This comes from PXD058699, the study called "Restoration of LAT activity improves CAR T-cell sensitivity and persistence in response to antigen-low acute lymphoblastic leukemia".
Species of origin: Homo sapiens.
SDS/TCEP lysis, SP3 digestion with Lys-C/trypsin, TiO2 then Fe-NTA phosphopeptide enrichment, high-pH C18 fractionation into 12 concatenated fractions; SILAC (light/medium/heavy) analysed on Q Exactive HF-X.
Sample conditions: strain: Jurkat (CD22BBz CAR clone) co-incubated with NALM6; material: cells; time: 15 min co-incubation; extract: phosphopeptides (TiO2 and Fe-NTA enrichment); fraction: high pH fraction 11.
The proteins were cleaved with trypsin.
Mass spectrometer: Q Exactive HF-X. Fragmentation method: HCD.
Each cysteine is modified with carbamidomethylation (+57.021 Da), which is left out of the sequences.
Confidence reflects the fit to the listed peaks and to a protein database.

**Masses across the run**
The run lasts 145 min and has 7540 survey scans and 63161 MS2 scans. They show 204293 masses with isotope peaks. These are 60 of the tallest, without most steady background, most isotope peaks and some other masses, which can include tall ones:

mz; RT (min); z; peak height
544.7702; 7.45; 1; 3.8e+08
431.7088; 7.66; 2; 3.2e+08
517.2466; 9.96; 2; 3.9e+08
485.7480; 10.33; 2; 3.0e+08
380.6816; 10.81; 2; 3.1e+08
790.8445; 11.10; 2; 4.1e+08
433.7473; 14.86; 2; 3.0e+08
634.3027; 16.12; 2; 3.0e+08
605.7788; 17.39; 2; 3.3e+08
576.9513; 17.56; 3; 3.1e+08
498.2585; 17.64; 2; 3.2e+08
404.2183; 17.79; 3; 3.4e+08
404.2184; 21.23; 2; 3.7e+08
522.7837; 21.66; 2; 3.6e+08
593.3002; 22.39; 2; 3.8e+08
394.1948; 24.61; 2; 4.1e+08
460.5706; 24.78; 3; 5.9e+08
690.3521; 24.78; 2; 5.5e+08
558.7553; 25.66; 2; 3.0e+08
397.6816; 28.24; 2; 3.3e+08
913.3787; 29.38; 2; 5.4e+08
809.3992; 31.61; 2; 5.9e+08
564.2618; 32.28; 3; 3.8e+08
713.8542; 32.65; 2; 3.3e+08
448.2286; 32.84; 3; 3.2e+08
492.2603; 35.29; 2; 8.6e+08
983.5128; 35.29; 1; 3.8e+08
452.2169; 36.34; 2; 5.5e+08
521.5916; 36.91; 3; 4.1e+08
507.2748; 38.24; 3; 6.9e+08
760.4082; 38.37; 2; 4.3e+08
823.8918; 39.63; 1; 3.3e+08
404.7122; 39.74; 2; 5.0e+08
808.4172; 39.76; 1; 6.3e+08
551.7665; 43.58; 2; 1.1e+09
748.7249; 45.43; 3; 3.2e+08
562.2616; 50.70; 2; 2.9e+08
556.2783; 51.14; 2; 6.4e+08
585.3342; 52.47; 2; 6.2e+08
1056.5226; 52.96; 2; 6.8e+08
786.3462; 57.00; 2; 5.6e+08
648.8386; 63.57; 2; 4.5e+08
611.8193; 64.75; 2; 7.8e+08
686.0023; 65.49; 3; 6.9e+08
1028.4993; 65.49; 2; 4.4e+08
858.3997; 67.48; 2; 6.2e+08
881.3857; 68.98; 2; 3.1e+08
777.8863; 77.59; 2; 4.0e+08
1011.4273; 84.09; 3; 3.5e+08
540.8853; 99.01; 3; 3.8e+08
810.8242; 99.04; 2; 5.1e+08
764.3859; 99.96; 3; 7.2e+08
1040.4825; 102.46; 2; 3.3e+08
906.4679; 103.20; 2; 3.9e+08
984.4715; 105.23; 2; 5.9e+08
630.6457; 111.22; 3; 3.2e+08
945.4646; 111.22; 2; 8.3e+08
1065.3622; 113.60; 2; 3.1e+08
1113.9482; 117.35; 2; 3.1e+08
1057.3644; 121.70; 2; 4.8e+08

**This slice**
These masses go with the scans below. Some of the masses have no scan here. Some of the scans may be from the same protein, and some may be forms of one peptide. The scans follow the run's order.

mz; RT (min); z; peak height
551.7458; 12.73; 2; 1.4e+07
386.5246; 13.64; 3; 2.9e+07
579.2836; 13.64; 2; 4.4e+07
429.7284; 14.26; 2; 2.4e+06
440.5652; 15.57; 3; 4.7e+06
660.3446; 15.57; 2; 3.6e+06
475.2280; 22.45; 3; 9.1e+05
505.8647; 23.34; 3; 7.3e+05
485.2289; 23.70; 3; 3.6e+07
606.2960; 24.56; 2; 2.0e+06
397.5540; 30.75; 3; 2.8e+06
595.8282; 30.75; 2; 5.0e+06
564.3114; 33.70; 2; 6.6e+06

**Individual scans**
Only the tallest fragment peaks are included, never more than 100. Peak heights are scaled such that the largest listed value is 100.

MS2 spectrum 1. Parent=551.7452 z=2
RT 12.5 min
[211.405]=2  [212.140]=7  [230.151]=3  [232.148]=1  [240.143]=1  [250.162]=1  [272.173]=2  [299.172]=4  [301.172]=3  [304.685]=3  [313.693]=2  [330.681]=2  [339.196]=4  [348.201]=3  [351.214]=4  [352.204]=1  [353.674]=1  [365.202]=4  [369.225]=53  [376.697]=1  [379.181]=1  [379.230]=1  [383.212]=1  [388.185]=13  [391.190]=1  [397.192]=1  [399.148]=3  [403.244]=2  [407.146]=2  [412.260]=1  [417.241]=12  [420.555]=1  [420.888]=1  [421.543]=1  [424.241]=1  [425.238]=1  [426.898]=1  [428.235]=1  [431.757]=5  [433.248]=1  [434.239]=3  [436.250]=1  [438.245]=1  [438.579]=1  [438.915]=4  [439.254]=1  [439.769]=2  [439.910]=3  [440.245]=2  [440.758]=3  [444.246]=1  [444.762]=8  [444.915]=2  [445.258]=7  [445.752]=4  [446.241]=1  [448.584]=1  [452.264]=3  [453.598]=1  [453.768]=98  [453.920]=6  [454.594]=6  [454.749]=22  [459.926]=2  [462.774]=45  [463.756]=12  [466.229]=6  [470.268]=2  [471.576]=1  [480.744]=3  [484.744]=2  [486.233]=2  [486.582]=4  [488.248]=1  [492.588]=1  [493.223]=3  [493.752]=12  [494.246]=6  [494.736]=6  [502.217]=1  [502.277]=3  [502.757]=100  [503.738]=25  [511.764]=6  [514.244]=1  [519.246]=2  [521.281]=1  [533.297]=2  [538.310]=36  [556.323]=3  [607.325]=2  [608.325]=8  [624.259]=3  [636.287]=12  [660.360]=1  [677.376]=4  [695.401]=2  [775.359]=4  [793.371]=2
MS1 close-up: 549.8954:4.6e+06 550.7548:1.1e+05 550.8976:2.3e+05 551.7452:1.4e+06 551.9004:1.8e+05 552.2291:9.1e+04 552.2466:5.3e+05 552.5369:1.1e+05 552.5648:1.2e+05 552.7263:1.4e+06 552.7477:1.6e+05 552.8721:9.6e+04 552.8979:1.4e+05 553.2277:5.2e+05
Proposed sequence: TKS[Phospho]RT[Phospho]PPR [60%] / T[Phospho]KSRT[Phospho]PPR [10%] / none of these [30%]
Too few site-determining ions to place the modification firmly.
Protein: Serine/arginine repetitive matrix protein 2 (SRRM2, Q9UQ35), if the peptide is right
Peak assignments (first sequence):
- 212.140: b2-H2O
- 230.151: b2
- 272.173: y2
- 299.172: b3-H3PO4
- 304.685: y5-H3PO4++
- 351.214: y3-H2O
- 352.204: y3-NH3
- 353.674: y5++
- 369.225: y3
- 388.185: y6-H3PO4++
- 452.264: y4-H3PO4
- 502.757: precursor-H3PO4++
- 636.287: b5-H3PO4
- 775.359: y6-H3PO4

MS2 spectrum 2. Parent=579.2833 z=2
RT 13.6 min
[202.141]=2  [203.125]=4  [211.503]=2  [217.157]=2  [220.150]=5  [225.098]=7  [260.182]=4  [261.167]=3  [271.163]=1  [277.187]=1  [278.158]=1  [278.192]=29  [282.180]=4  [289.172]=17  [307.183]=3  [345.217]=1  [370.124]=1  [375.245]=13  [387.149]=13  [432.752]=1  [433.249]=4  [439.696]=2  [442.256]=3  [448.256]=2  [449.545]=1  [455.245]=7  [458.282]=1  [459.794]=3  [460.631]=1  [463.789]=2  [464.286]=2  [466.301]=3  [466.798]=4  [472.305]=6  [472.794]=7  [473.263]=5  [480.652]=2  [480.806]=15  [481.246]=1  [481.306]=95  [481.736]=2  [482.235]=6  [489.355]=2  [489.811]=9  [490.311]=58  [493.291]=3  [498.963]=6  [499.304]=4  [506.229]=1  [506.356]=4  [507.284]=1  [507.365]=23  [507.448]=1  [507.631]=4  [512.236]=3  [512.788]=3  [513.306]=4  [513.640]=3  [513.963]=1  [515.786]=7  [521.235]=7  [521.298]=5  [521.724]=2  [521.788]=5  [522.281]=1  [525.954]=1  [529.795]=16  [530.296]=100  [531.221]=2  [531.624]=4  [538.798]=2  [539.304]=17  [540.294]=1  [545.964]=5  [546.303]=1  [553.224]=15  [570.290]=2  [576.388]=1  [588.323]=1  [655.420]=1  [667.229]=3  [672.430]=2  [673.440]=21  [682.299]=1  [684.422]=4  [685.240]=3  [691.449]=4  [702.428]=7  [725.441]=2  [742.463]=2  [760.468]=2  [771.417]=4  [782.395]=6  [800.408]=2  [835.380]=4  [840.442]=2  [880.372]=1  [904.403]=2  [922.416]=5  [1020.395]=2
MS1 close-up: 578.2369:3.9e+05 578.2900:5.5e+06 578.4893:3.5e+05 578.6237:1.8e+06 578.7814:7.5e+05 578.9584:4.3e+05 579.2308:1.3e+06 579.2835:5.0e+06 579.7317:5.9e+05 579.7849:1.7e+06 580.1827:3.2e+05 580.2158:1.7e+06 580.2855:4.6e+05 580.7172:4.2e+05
Proposed sequence: GR[Label:13C(6)]S[Phospho]PS[Phospho]PK[Label:2H(4)]PR[Label:13C(6)] [99%]
Protein: Serine/arginine repetitive matrix protein 2 (SRRM2, Q9UQ35)
Peak assignments:
- 202.141: b2-H2O
- 203.125: b2-NH3
- 220.150: b2
- 260.182: y2-H2O
- 261.167: y2-NH3
- 278.192: y2
- 289.172: b3-H3PO4
- 370.124: b3-NH3
- 387.149: b3
- 489.355: y4-H2O
- 507.365: y4
- 530.296: precursor-H3PO4++
- 553.224: b5-H3PO4
- 576.388: y5-H3PO4
- 673.440: y6-H3PO4
- 771.417: y6
- 782.395: b7-H3PO4
- 840.442: y7-H3PO4
- 880.372: b7

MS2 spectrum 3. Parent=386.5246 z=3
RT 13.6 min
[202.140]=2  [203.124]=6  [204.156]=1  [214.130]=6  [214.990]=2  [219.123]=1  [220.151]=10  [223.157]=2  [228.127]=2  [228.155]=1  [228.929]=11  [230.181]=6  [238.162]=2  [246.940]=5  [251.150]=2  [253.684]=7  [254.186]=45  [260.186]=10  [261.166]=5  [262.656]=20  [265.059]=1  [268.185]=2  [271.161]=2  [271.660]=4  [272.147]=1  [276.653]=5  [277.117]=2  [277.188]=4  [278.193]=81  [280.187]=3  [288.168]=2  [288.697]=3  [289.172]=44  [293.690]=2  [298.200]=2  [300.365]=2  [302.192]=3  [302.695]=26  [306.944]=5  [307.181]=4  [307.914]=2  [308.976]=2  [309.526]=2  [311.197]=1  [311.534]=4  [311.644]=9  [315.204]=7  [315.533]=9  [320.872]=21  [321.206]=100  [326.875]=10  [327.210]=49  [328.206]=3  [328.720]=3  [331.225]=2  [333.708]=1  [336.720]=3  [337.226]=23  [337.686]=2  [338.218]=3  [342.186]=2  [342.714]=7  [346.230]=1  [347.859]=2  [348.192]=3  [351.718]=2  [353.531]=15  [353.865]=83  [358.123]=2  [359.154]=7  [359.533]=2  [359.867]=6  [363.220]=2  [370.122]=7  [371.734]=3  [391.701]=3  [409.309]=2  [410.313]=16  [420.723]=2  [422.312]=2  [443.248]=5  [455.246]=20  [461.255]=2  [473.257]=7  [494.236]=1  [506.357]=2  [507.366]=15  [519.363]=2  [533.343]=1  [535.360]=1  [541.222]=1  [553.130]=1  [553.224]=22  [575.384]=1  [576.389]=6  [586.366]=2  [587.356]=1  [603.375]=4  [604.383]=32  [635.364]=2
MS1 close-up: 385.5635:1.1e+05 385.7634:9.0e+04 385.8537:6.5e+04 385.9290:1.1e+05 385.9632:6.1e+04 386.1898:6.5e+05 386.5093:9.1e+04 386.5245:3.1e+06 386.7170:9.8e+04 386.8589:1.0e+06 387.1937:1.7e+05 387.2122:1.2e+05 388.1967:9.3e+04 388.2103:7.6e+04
The same neutral mass as scan 2, in a different charge state and at about the same time. Shared peaks include scan 2's b2, y2 and y4.
Proposed sequence: GR[Label:13C(6)]S[Phospho]PS[Phospho]PK[Label:2H(4)]PR[Label:13C(6)] [99%]
Protein: Serine/arginine repetitive matrix protein 2 (SRRM2, Q9UQ35)
Peak assignments:
- 202.140: b2-H2O
- 203.124: b2-NH3
- 220.151: b2
- 230.181: PK[Label:2H(4)] internal
- 254.186: y4++
- 261.166: y2-NH3
- 265.059: S[Phospho]P internal
- 277.117: b5-H3PO4++
- 278.193: y2
- 288.697: y5-H3PO4++
- 289.172: b3-H3PO4
- 337.226: y6-H3PO4++
- 337.686: y5++
- 353.865: precursor-H3PO4+++
- 359.154: a3
- 370.122: b3-NH3
- 391.701: b7-H3PO4++
- 410.313: y3
- 420.723: y7-H3PO4++
- 494.236: PS[Phospho]PK[Label:2H(4)] internal
- 507.366: y4
- 553.224: b5-H3PO4
- 576.389: y5-H3PO4

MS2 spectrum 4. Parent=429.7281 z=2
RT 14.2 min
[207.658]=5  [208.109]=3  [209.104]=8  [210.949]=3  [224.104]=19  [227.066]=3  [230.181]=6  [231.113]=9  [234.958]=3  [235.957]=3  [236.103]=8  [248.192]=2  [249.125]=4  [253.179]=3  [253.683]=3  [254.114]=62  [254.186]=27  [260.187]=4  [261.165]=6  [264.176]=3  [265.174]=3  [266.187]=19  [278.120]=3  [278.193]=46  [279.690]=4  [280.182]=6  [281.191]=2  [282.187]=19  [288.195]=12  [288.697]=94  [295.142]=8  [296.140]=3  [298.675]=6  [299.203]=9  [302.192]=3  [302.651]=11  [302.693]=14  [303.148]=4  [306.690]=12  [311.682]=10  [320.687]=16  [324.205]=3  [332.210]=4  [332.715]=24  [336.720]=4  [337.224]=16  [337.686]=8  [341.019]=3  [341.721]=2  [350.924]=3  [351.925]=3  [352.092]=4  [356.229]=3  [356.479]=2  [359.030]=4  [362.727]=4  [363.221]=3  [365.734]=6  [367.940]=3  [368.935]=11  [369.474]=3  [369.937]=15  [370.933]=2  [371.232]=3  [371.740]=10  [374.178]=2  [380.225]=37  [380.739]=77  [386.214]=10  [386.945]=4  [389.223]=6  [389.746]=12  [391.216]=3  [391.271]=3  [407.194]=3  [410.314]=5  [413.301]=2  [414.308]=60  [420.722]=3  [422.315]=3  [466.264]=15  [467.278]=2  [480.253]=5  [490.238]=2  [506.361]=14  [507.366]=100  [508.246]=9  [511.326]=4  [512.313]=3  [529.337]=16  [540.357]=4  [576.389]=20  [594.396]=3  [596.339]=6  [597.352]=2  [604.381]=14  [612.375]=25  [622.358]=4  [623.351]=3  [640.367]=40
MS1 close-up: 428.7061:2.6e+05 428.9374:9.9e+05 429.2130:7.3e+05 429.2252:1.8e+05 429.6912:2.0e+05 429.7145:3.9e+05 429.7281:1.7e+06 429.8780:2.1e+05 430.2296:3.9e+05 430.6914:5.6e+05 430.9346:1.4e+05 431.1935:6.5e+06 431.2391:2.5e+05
Compared with scan 3, the neutral mass is about 299.11 Da lighter. Recurring here: that scan's y2, y3, y4, y4++ and y5++.
Proposed sequence: SPS[Phospho]PK[Label:2H(4)]PR[Label:13C(6)] [90%]
Protein: Serine/arginine repetitive matrix protein 2 (SRRM2, Q9UQ35)
Peak assignments:
- 230.181: PK[Label:2H(4)] internal
- 254.114: b3-H3PO4
- 254.186: y4++
- 261.165: y2-NH3
- 278.193: y2
- 288.697: y5-H3PO4++
- 337.224: y6-H3PO4++
- 337.686: y5++
- 352.092: b3
- 380.739: precursor-H3PO4++
- 386.214: y6++
- 410.314: y3
- 420.722: precursor-H2O++
- 507.366: y4
- 576.389: y5-H3PO4

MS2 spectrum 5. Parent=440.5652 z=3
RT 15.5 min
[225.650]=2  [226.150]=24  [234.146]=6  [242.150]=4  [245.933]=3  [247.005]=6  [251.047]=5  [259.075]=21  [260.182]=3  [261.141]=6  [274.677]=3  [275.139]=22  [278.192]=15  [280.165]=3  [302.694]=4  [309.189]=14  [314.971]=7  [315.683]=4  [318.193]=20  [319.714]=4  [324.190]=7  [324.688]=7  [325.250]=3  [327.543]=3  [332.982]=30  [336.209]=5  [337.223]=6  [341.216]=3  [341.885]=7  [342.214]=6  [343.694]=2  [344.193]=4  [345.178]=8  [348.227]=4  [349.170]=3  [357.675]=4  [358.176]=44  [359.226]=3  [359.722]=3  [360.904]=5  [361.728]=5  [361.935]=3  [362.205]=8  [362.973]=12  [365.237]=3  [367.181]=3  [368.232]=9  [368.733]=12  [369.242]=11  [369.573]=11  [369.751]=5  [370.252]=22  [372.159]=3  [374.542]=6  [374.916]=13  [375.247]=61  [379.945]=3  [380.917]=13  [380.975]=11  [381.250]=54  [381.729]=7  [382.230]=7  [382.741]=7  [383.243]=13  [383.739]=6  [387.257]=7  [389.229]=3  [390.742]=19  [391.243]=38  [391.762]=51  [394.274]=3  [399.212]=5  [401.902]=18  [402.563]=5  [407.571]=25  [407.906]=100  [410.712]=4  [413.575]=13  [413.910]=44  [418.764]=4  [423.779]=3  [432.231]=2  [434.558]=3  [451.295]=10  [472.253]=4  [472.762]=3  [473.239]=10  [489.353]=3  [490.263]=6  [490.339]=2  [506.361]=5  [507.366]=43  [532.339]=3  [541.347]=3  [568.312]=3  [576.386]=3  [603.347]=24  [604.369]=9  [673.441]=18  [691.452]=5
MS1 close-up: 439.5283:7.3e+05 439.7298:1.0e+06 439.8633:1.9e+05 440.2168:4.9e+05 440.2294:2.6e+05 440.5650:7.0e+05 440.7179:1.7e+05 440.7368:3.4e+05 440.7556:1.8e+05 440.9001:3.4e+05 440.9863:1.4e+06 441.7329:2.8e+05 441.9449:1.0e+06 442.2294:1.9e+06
Proposed sequence: R[Label:13C(6)]GR[Label:13C(6)]S[Phospho]PS[Phospho]PK[Label:2H(4)]PR[Label:13C(6)] [75%] / none of these [25%]
Protein: Serine/arginine repetitive matrix protein 2 (SRRM2, Q9UQ35), if the peptide is right
Peak assignments:
- 226.150: b4-H3PO4++
- 260.182: y2-H2O
- 274.677: b5-H3PO4++
- 275.139: b4++
- 278.192: y2
- 337.223: y6-H3PO4++
- 358.176: b6-H3PO4++
- 407.906: precursor-H3PO4+++
- 434.558: precursor-H2O+++
- 451.295: b4-H3PO4
- 472.762: b8-H3PO4++
- 489.353: y4-H2O
- 490.339: y4-NH3
- 507.366: y4
- 576.386: y5-H3PO4
- 673.441: y6-H3PO4

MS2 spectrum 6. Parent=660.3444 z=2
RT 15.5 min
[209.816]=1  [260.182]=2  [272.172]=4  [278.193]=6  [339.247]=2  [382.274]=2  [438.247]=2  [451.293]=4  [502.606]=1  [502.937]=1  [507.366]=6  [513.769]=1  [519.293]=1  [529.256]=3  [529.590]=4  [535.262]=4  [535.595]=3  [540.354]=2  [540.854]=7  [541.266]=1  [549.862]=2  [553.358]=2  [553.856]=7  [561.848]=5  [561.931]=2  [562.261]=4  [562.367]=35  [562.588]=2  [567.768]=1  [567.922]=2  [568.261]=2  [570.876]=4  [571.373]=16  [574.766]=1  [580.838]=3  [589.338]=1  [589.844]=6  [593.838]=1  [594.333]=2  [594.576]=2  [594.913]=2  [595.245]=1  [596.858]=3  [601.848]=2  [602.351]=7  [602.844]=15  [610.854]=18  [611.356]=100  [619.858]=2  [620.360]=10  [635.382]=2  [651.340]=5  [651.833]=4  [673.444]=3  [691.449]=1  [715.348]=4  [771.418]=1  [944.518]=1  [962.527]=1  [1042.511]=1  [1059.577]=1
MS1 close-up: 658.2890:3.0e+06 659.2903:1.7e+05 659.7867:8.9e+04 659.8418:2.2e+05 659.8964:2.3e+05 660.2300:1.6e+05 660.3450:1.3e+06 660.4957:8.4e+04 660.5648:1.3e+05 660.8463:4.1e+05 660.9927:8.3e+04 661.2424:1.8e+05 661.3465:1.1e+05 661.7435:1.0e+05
Against scan 2, the neutral mass is about 162.12 Da heavier. Recurring here: scan 2's y2, y4 and y6. Shifted by that mass: scan 2's b2 to 382.274 (b3 here).
Proposed sequence: R[Label:13C(6)]GR[Label:13C(6)]S[Phospho]PS[Phospho]PK[Label:2H(4)]PR[Label:13C(6)] [85%] / none of these [15%]
Protein: Serine/arginine repetitive matrix protein 2 (SRRM2, Q9UQ35)
Peak assignments:
- 260.182: y2-H2O
- 278.193: y2
- 382.274: b3
- 451.293: b4-H3PO4
- 507.366: y4
- 611.356: precursor-H3PO4++
- 651.340: precursor-H2O++
- 651.833: precursor-NH3++
- 673.444: y6-H3PO4
- 715.348: b6-H3PO4
- 771.418: y6
- 944.518: b8-H3PO4
- 1059.577: y9-H3PO4

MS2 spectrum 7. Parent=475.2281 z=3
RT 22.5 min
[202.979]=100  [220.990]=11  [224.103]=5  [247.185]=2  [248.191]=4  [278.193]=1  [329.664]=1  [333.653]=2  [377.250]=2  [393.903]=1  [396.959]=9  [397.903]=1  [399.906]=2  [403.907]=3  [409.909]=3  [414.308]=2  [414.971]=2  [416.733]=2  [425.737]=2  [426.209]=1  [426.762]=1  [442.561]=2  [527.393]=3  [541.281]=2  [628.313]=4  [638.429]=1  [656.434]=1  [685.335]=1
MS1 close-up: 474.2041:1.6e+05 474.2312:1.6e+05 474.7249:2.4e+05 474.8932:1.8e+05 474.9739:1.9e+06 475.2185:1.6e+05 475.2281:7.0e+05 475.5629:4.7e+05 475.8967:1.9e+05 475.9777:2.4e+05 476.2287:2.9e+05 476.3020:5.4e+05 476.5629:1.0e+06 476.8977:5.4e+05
Proposed sequence: SSR[Label:13C(6)]S[Phospho]S[Phospho]PELTR[Label:13C(6)]K[Label:2H(4)] [25%] / S[Phospho]SR[Label:13C(6)]SS[Phospho]PELTR[Label:13C(6)]K[Label:2H(4)] [20%] / SS[Phospho]R[Label:13C(6)]SS[Phospho]PELTR[Label:13C(6)]K[Label:2H(4)] [15%] / S[Phospho]SR[Label:13C(6)]S[Phospho]SPELTR[Label:13C(6)]K[Label:2H(4)] [5%] / none of these [35%]
Too few site-determining ions to place the modification firmly.
Protein: Serine/arginine repetitive matrix protein 2 (SRRM2, Q9UQ35), if the peptide is right
Peak assignments (first sequence):
- 377.250: y6++
- 414.308: y3
- 442.561: precursor-H3PO4+++
- 527.393: y4
- 638.429: y5-H2O
- 656.434: y5

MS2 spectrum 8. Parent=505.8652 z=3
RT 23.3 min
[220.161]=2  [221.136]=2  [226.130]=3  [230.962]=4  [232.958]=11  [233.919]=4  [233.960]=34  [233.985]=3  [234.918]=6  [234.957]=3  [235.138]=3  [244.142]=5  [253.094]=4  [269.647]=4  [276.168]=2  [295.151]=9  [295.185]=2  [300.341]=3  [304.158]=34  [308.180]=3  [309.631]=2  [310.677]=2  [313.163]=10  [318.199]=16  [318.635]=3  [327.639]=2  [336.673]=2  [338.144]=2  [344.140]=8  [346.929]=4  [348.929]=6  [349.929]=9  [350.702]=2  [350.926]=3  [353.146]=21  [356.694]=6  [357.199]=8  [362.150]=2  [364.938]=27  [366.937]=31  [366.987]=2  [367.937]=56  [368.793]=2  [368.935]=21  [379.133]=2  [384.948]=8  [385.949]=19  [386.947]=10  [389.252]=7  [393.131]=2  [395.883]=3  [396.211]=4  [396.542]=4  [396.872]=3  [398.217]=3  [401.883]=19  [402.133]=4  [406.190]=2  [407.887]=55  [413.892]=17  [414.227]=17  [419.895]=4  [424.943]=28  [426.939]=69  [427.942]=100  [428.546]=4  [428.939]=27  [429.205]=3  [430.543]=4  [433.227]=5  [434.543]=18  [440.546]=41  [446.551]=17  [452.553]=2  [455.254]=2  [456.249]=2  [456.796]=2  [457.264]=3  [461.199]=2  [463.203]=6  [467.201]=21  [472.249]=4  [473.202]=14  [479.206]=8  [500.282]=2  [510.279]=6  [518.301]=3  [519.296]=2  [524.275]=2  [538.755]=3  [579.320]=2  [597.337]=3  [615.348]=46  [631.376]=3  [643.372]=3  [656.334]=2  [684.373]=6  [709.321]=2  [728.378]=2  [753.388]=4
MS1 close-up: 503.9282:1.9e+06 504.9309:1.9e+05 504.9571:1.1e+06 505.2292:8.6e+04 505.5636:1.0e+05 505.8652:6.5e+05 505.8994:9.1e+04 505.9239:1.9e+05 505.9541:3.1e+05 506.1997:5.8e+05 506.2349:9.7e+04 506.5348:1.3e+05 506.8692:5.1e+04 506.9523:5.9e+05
Proposed sequence: RSS[Phospho]RS[Phospho]S[Phospho]PELTR [65%] / RS[Phospho]SRS[Phospho]S[Phospho]PELTR [15%] / RS[Phospho]S[Phospho]RSS[Phospho]PELTR [5%]
Too few site-determining ions to place the modification firmly.
Protein: Serine/arginine repetitive matrix protein 2 (SRRM2, Q9UQ35)
Peak assignments (first sequence):
- 226.130: b2-H2O
- 235.138: b4-H3PO4++
- 244.142: b2
- 276.168: y2
- 308.180: y5++
- 313.163: b3-H3PO4
- 318.635: b5-H3PO4++
- 389.252: y3
- 393.131: b3-H2O
- 402.133: b6-H3PO4++
- 473.202: precursor-H3PO4+++
- 500.282: y4-H2O
- 518.301: y4
- 597.337: y5-H2O
- 615.348: y5
- 684.373: y6-H3PO4

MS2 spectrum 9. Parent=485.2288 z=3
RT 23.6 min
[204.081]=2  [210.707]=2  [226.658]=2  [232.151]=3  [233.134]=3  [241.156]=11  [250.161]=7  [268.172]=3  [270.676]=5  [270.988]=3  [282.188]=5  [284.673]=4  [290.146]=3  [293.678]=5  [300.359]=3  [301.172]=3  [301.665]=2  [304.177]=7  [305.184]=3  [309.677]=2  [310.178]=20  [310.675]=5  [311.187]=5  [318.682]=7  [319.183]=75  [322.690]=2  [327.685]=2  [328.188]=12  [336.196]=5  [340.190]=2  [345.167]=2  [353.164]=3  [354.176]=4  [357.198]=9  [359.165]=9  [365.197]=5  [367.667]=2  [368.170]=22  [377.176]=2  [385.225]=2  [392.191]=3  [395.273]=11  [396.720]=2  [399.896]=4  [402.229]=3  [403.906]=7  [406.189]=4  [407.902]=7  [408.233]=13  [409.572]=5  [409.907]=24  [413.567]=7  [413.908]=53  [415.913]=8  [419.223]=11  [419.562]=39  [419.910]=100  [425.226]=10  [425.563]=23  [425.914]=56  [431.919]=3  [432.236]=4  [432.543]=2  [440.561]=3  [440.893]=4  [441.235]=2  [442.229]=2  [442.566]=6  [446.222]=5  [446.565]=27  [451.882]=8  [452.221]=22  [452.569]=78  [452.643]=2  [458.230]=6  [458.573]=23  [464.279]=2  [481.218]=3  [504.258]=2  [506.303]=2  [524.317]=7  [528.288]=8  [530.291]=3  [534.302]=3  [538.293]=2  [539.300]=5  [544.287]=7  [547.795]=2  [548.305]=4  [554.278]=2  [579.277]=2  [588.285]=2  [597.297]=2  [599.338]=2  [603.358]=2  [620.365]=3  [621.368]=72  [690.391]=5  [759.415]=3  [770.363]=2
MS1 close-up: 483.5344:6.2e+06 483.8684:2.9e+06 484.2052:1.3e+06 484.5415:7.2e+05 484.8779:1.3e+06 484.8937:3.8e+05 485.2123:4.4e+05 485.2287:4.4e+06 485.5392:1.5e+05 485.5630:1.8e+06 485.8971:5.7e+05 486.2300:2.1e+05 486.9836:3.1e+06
Proposed sequence: R[Label:13C(6)]SS[Phospho]R[Label:13C(6)]SS[Phospho]PELTR[Label:13C(6)] [65%] / R[Label:13C(6)]SSR[Label:13C(6)]S[Phospho]S[Phospho]PELTR[Label:13C(6)] [15%] / R[Label:13C(6)]S[Phospho]SR[Label:13C(6)]SS[Phospho]PELTR[Label:13C(6)] [15%]
Too few site-determining ions to place the modification firmly.
Protein: Serine/arginine repetitive matrix protein 2 (SRRM2, Q9UQ35)
Peak assignments (first sequence):
- 232.151: b2-H2O
- 233.134: b2-NH3
- 241.156: b4-H3PO4++
- 250.161: b2
- 282.188: y2
- 284.673: b5-H3PO4++
- 290.146: b4++
- 311.187: y5++
- 319.183: b3-H3PO4
- 340.190: PEL internal
- 368.170: b6-H3PO4++
- 395.273: y3
- 441.235: PELT internal
- 452.569: precursor-H3PO4+++
- 481.218: b8-H3PO4++
- 506.303: y4-H2O
- 524.317: y4
- 579.277: b4
- 588.285: b10-H3PO4++
- 597.297: y10-H3PO4++
- 603.358: y5-H2O
- 621.368: y5
- 690.391: y6-H3PO4
- 770.363: y6-H2O

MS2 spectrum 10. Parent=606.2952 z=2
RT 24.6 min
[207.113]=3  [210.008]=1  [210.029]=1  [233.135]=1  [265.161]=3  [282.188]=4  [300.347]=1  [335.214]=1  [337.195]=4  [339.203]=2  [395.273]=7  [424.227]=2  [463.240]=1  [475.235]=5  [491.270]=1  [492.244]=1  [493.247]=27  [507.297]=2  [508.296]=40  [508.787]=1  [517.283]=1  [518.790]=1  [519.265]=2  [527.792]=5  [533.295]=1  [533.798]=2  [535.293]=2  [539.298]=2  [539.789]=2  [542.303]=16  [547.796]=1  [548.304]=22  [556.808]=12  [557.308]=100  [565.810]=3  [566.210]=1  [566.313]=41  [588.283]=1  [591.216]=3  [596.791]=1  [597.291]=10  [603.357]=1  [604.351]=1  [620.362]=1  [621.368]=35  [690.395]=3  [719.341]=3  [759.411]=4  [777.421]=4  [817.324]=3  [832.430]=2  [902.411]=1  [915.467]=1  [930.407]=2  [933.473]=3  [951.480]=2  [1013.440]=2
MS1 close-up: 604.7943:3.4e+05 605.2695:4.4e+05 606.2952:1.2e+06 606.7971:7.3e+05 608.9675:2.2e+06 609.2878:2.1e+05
Proposed sequence: SSR[Label:13C(6)]SS[Phospho]PELTR[Label:13C(6)] [99%]
Protein: Serine/arginine repetitive matrix protein 2 (SRRM2, Q9UQ35)
Peak assignments:
- 265.161: y2-NH3
- 282.188: y2
- 337.195: b3
- 395.273: y3
- 424.227: b4
- 493.247: b5-H3PO4
- 519.265: y8++
- 557.308: precursor-H3PO4++
- 597.291: precursor-H2O++
- 603.357: y5-H2O
- 621.368: y5
- 690.395: y6-H3PO4
- 719.341: b7-H3PO4
- 777.421: y7-H3PO4
- 817.324: b7
- 832.430: b8-H3PO4
- 902.411: a8
- 930.407: b8
- 933.473: b9-H3PO4
- 1013.440: b9-H2O

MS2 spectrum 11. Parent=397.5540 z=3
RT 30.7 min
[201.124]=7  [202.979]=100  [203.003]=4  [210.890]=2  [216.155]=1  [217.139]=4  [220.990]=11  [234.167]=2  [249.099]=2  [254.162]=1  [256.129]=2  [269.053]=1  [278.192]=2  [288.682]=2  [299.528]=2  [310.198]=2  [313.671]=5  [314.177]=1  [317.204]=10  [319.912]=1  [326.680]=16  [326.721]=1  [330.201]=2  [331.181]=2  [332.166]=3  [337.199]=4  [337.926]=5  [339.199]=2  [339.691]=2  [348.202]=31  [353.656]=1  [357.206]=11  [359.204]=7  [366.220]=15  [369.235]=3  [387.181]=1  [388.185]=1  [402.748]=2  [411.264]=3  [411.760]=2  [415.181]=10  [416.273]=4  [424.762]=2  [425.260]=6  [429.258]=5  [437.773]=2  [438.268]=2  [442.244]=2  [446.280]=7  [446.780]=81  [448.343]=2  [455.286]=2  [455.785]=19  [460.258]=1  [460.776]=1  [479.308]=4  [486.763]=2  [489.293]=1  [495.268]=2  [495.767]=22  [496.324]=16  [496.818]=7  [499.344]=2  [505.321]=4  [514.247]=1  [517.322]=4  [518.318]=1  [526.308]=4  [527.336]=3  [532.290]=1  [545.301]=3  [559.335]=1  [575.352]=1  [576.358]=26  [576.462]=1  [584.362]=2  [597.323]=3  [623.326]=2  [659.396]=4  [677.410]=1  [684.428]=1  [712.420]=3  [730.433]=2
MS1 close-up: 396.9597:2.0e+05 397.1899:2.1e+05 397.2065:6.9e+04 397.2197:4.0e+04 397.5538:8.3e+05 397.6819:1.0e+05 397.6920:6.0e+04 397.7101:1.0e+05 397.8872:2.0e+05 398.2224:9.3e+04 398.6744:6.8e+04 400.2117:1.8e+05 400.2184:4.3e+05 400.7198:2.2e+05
Proposed sequence: TVAR[Label:13C(6)]T[Phospho]PLGQR[Label:13C(6)] [99%]
Protein: Serine/arginine repetitive matrix protein 2 (SRRM2, Q9UQ35)
Peak assignments:
- 201.124: b2
- 288.682: y5++
- 330.201: y6-H3PO4++
- 366.220: y3
- 411.264: y7-H3PO4++
- 415.181: AR[Label:13C(6)]T[Phospho] internal
- 416.273: b4-H2O
- 446.780: y8-H3PO4++
- 460.258: y7++
- 479.308: y4
- 486.763: y8-H2O++
- 495.767: y8++
- 514.247: VAR[Label:13C(6)]T[Phospho] internal
- 517.322: b5-H3PO4
- 545.301: y9++
- 559.335: y5-NH3
- 576.358: y5
- 659.396: y6-H3PO4

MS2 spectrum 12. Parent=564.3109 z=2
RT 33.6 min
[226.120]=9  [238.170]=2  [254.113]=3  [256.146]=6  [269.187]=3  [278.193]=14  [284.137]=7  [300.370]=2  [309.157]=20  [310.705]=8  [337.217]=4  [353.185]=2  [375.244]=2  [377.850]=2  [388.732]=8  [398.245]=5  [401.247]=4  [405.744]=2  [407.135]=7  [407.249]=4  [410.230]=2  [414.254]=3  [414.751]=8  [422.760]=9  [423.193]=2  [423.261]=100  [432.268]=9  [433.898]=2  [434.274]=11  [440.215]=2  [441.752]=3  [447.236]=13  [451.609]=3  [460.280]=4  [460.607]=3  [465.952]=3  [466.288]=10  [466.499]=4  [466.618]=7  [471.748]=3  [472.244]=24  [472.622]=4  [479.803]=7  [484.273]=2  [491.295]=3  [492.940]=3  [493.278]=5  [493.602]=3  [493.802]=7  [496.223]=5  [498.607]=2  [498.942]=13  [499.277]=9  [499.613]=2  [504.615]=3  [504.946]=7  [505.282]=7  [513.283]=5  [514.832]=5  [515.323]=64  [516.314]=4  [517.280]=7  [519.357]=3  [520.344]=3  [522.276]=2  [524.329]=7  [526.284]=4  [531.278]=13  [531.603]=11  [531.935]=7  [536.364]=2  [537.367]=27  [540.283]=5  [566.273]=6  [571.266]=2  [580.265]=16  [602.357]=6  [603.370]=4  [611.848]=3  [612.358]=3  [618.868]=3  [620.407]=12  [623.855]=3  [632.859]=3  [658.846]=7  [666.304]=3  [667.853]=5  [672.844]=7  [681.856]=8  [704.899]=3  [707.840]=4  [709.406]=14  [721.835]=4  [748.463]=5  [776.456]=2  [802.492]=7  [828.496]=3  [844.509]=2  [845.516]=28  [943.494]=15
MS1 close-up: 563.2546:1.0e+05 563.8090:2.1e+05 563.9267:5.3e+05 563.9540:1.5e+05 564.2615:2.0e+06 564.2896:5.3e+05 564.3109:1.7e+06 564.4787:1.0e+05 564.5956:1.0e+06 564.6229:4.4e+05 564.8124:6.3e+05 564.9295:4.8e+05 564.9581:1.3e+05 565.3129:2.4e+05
Proposed sequence: ALPQT[Phospho]PR[Label:13C(6)]PR[Label:13C(6)] [99%]
Protein: Serine/arginine repetitive matrix protein 2 (SRRM2, Q9UQ35)
Peak assignments:
- 226.120: PQ internal
- 269.187: y4++
- 278.193: y2
- 310.705: y5-H3PO4++
- 407.135: PQT[Phospho] internal
- 423.261: y7-H3PO4++
- 479.803: y8-H3PO4++
- 493.278: b5-H3PO4
- 515.323: precursor-H3PO4++
- 519.357: y4-H2O
- 520.344: y4-NH3
- 537.367: y4
- 620.407: y5-H3PO4
- 666.304: PQT[Phospho]PR[Label:13C(6)] internal
- 748.463: y6-H3PO4
- 845.516: y7-H3PO4
- 943.494: y7

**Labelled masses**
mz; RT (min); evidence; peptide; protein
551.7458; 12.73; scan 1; TKS[Phospho]RT[Phospho]PPR (uncertain); SRRM2, if the peptide is right
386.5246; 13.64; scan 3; GR[Label:13C(6)]S[Phospho]PS[Phospho]PK[Label:2H(4)]PR[Label:13C(6)]; SRRM2
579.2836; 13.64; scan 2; GR[Label:13C(6)]S[Phospho]PS[Phospho]PK[Label:2H(4)]PR[Label:13C(6)]; SRRM2
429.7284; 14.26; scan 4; SPS[Phospho]PK[Label:2H(4)]PR[Label:13C(6)]; SRRM2
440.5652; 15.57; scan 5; R[Label:13C(6)]GR[Label:13C(6)]S[Phospho]PS[Phospho]PK[Label:2H(4)]PR[Label:13C(6)] (uncertain); SRRM2, if the peptide is right
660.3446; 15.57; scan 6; R[Label:13C(6)]GR[Label:13C(6)]S[Phospho]PS[Phospho]PK[Label:2H(4)]PR[Label:13C(6)]; SRRM2
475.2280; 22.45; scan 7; SSR[Label:13C(6)]S[Phospho]S[Phospho]PELTR[Label:13C(6)]K[Label:2H(4)] (only a guess); SRRM2, if the peptide is right
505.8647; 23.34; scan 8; RSS[Phospho]RS[Phospho]S[Phospho]PELTR (site uncertain); SRRM2
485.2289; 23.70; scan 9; R[Label:13C(6)]SS[Phospho]R[Label:13C(6)]SS[Phospho]PELTR[Label:13C(6)] (site uncertain); SRRM2
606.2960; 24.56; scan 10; SSR[Label:13C(6)]SS[Phospho]PELTR[Label:13C(6)]; SRRM2
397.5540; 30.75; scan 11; TVAR[Label:13C(6)]T[Phospho]PLGQR[Label:13C(6)]; SRRM2
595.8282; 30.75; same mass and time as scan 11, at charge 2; TVAR[Label:13C(6)]T[Phospho]PLGQR[Label:13C(6)]; SRRM2
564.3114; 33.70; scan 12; ALPQT[Phospho]PR[Label:13C(6)]PR[Label:13C(6)]; SRRM2

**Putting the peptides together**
- Scans 2, 3, 4, 6, 8, 9, 10, 11 and 12: 7 peptides of Serine/arginine repetitive matrix protein 2 (SRRM2, Q9UQ35). These scans cover residues 1488-1496, 1527-1536, 1689-1699 and 1759-1768 of its 2752 residues. Scans 1, 5 and 7 may belong here too.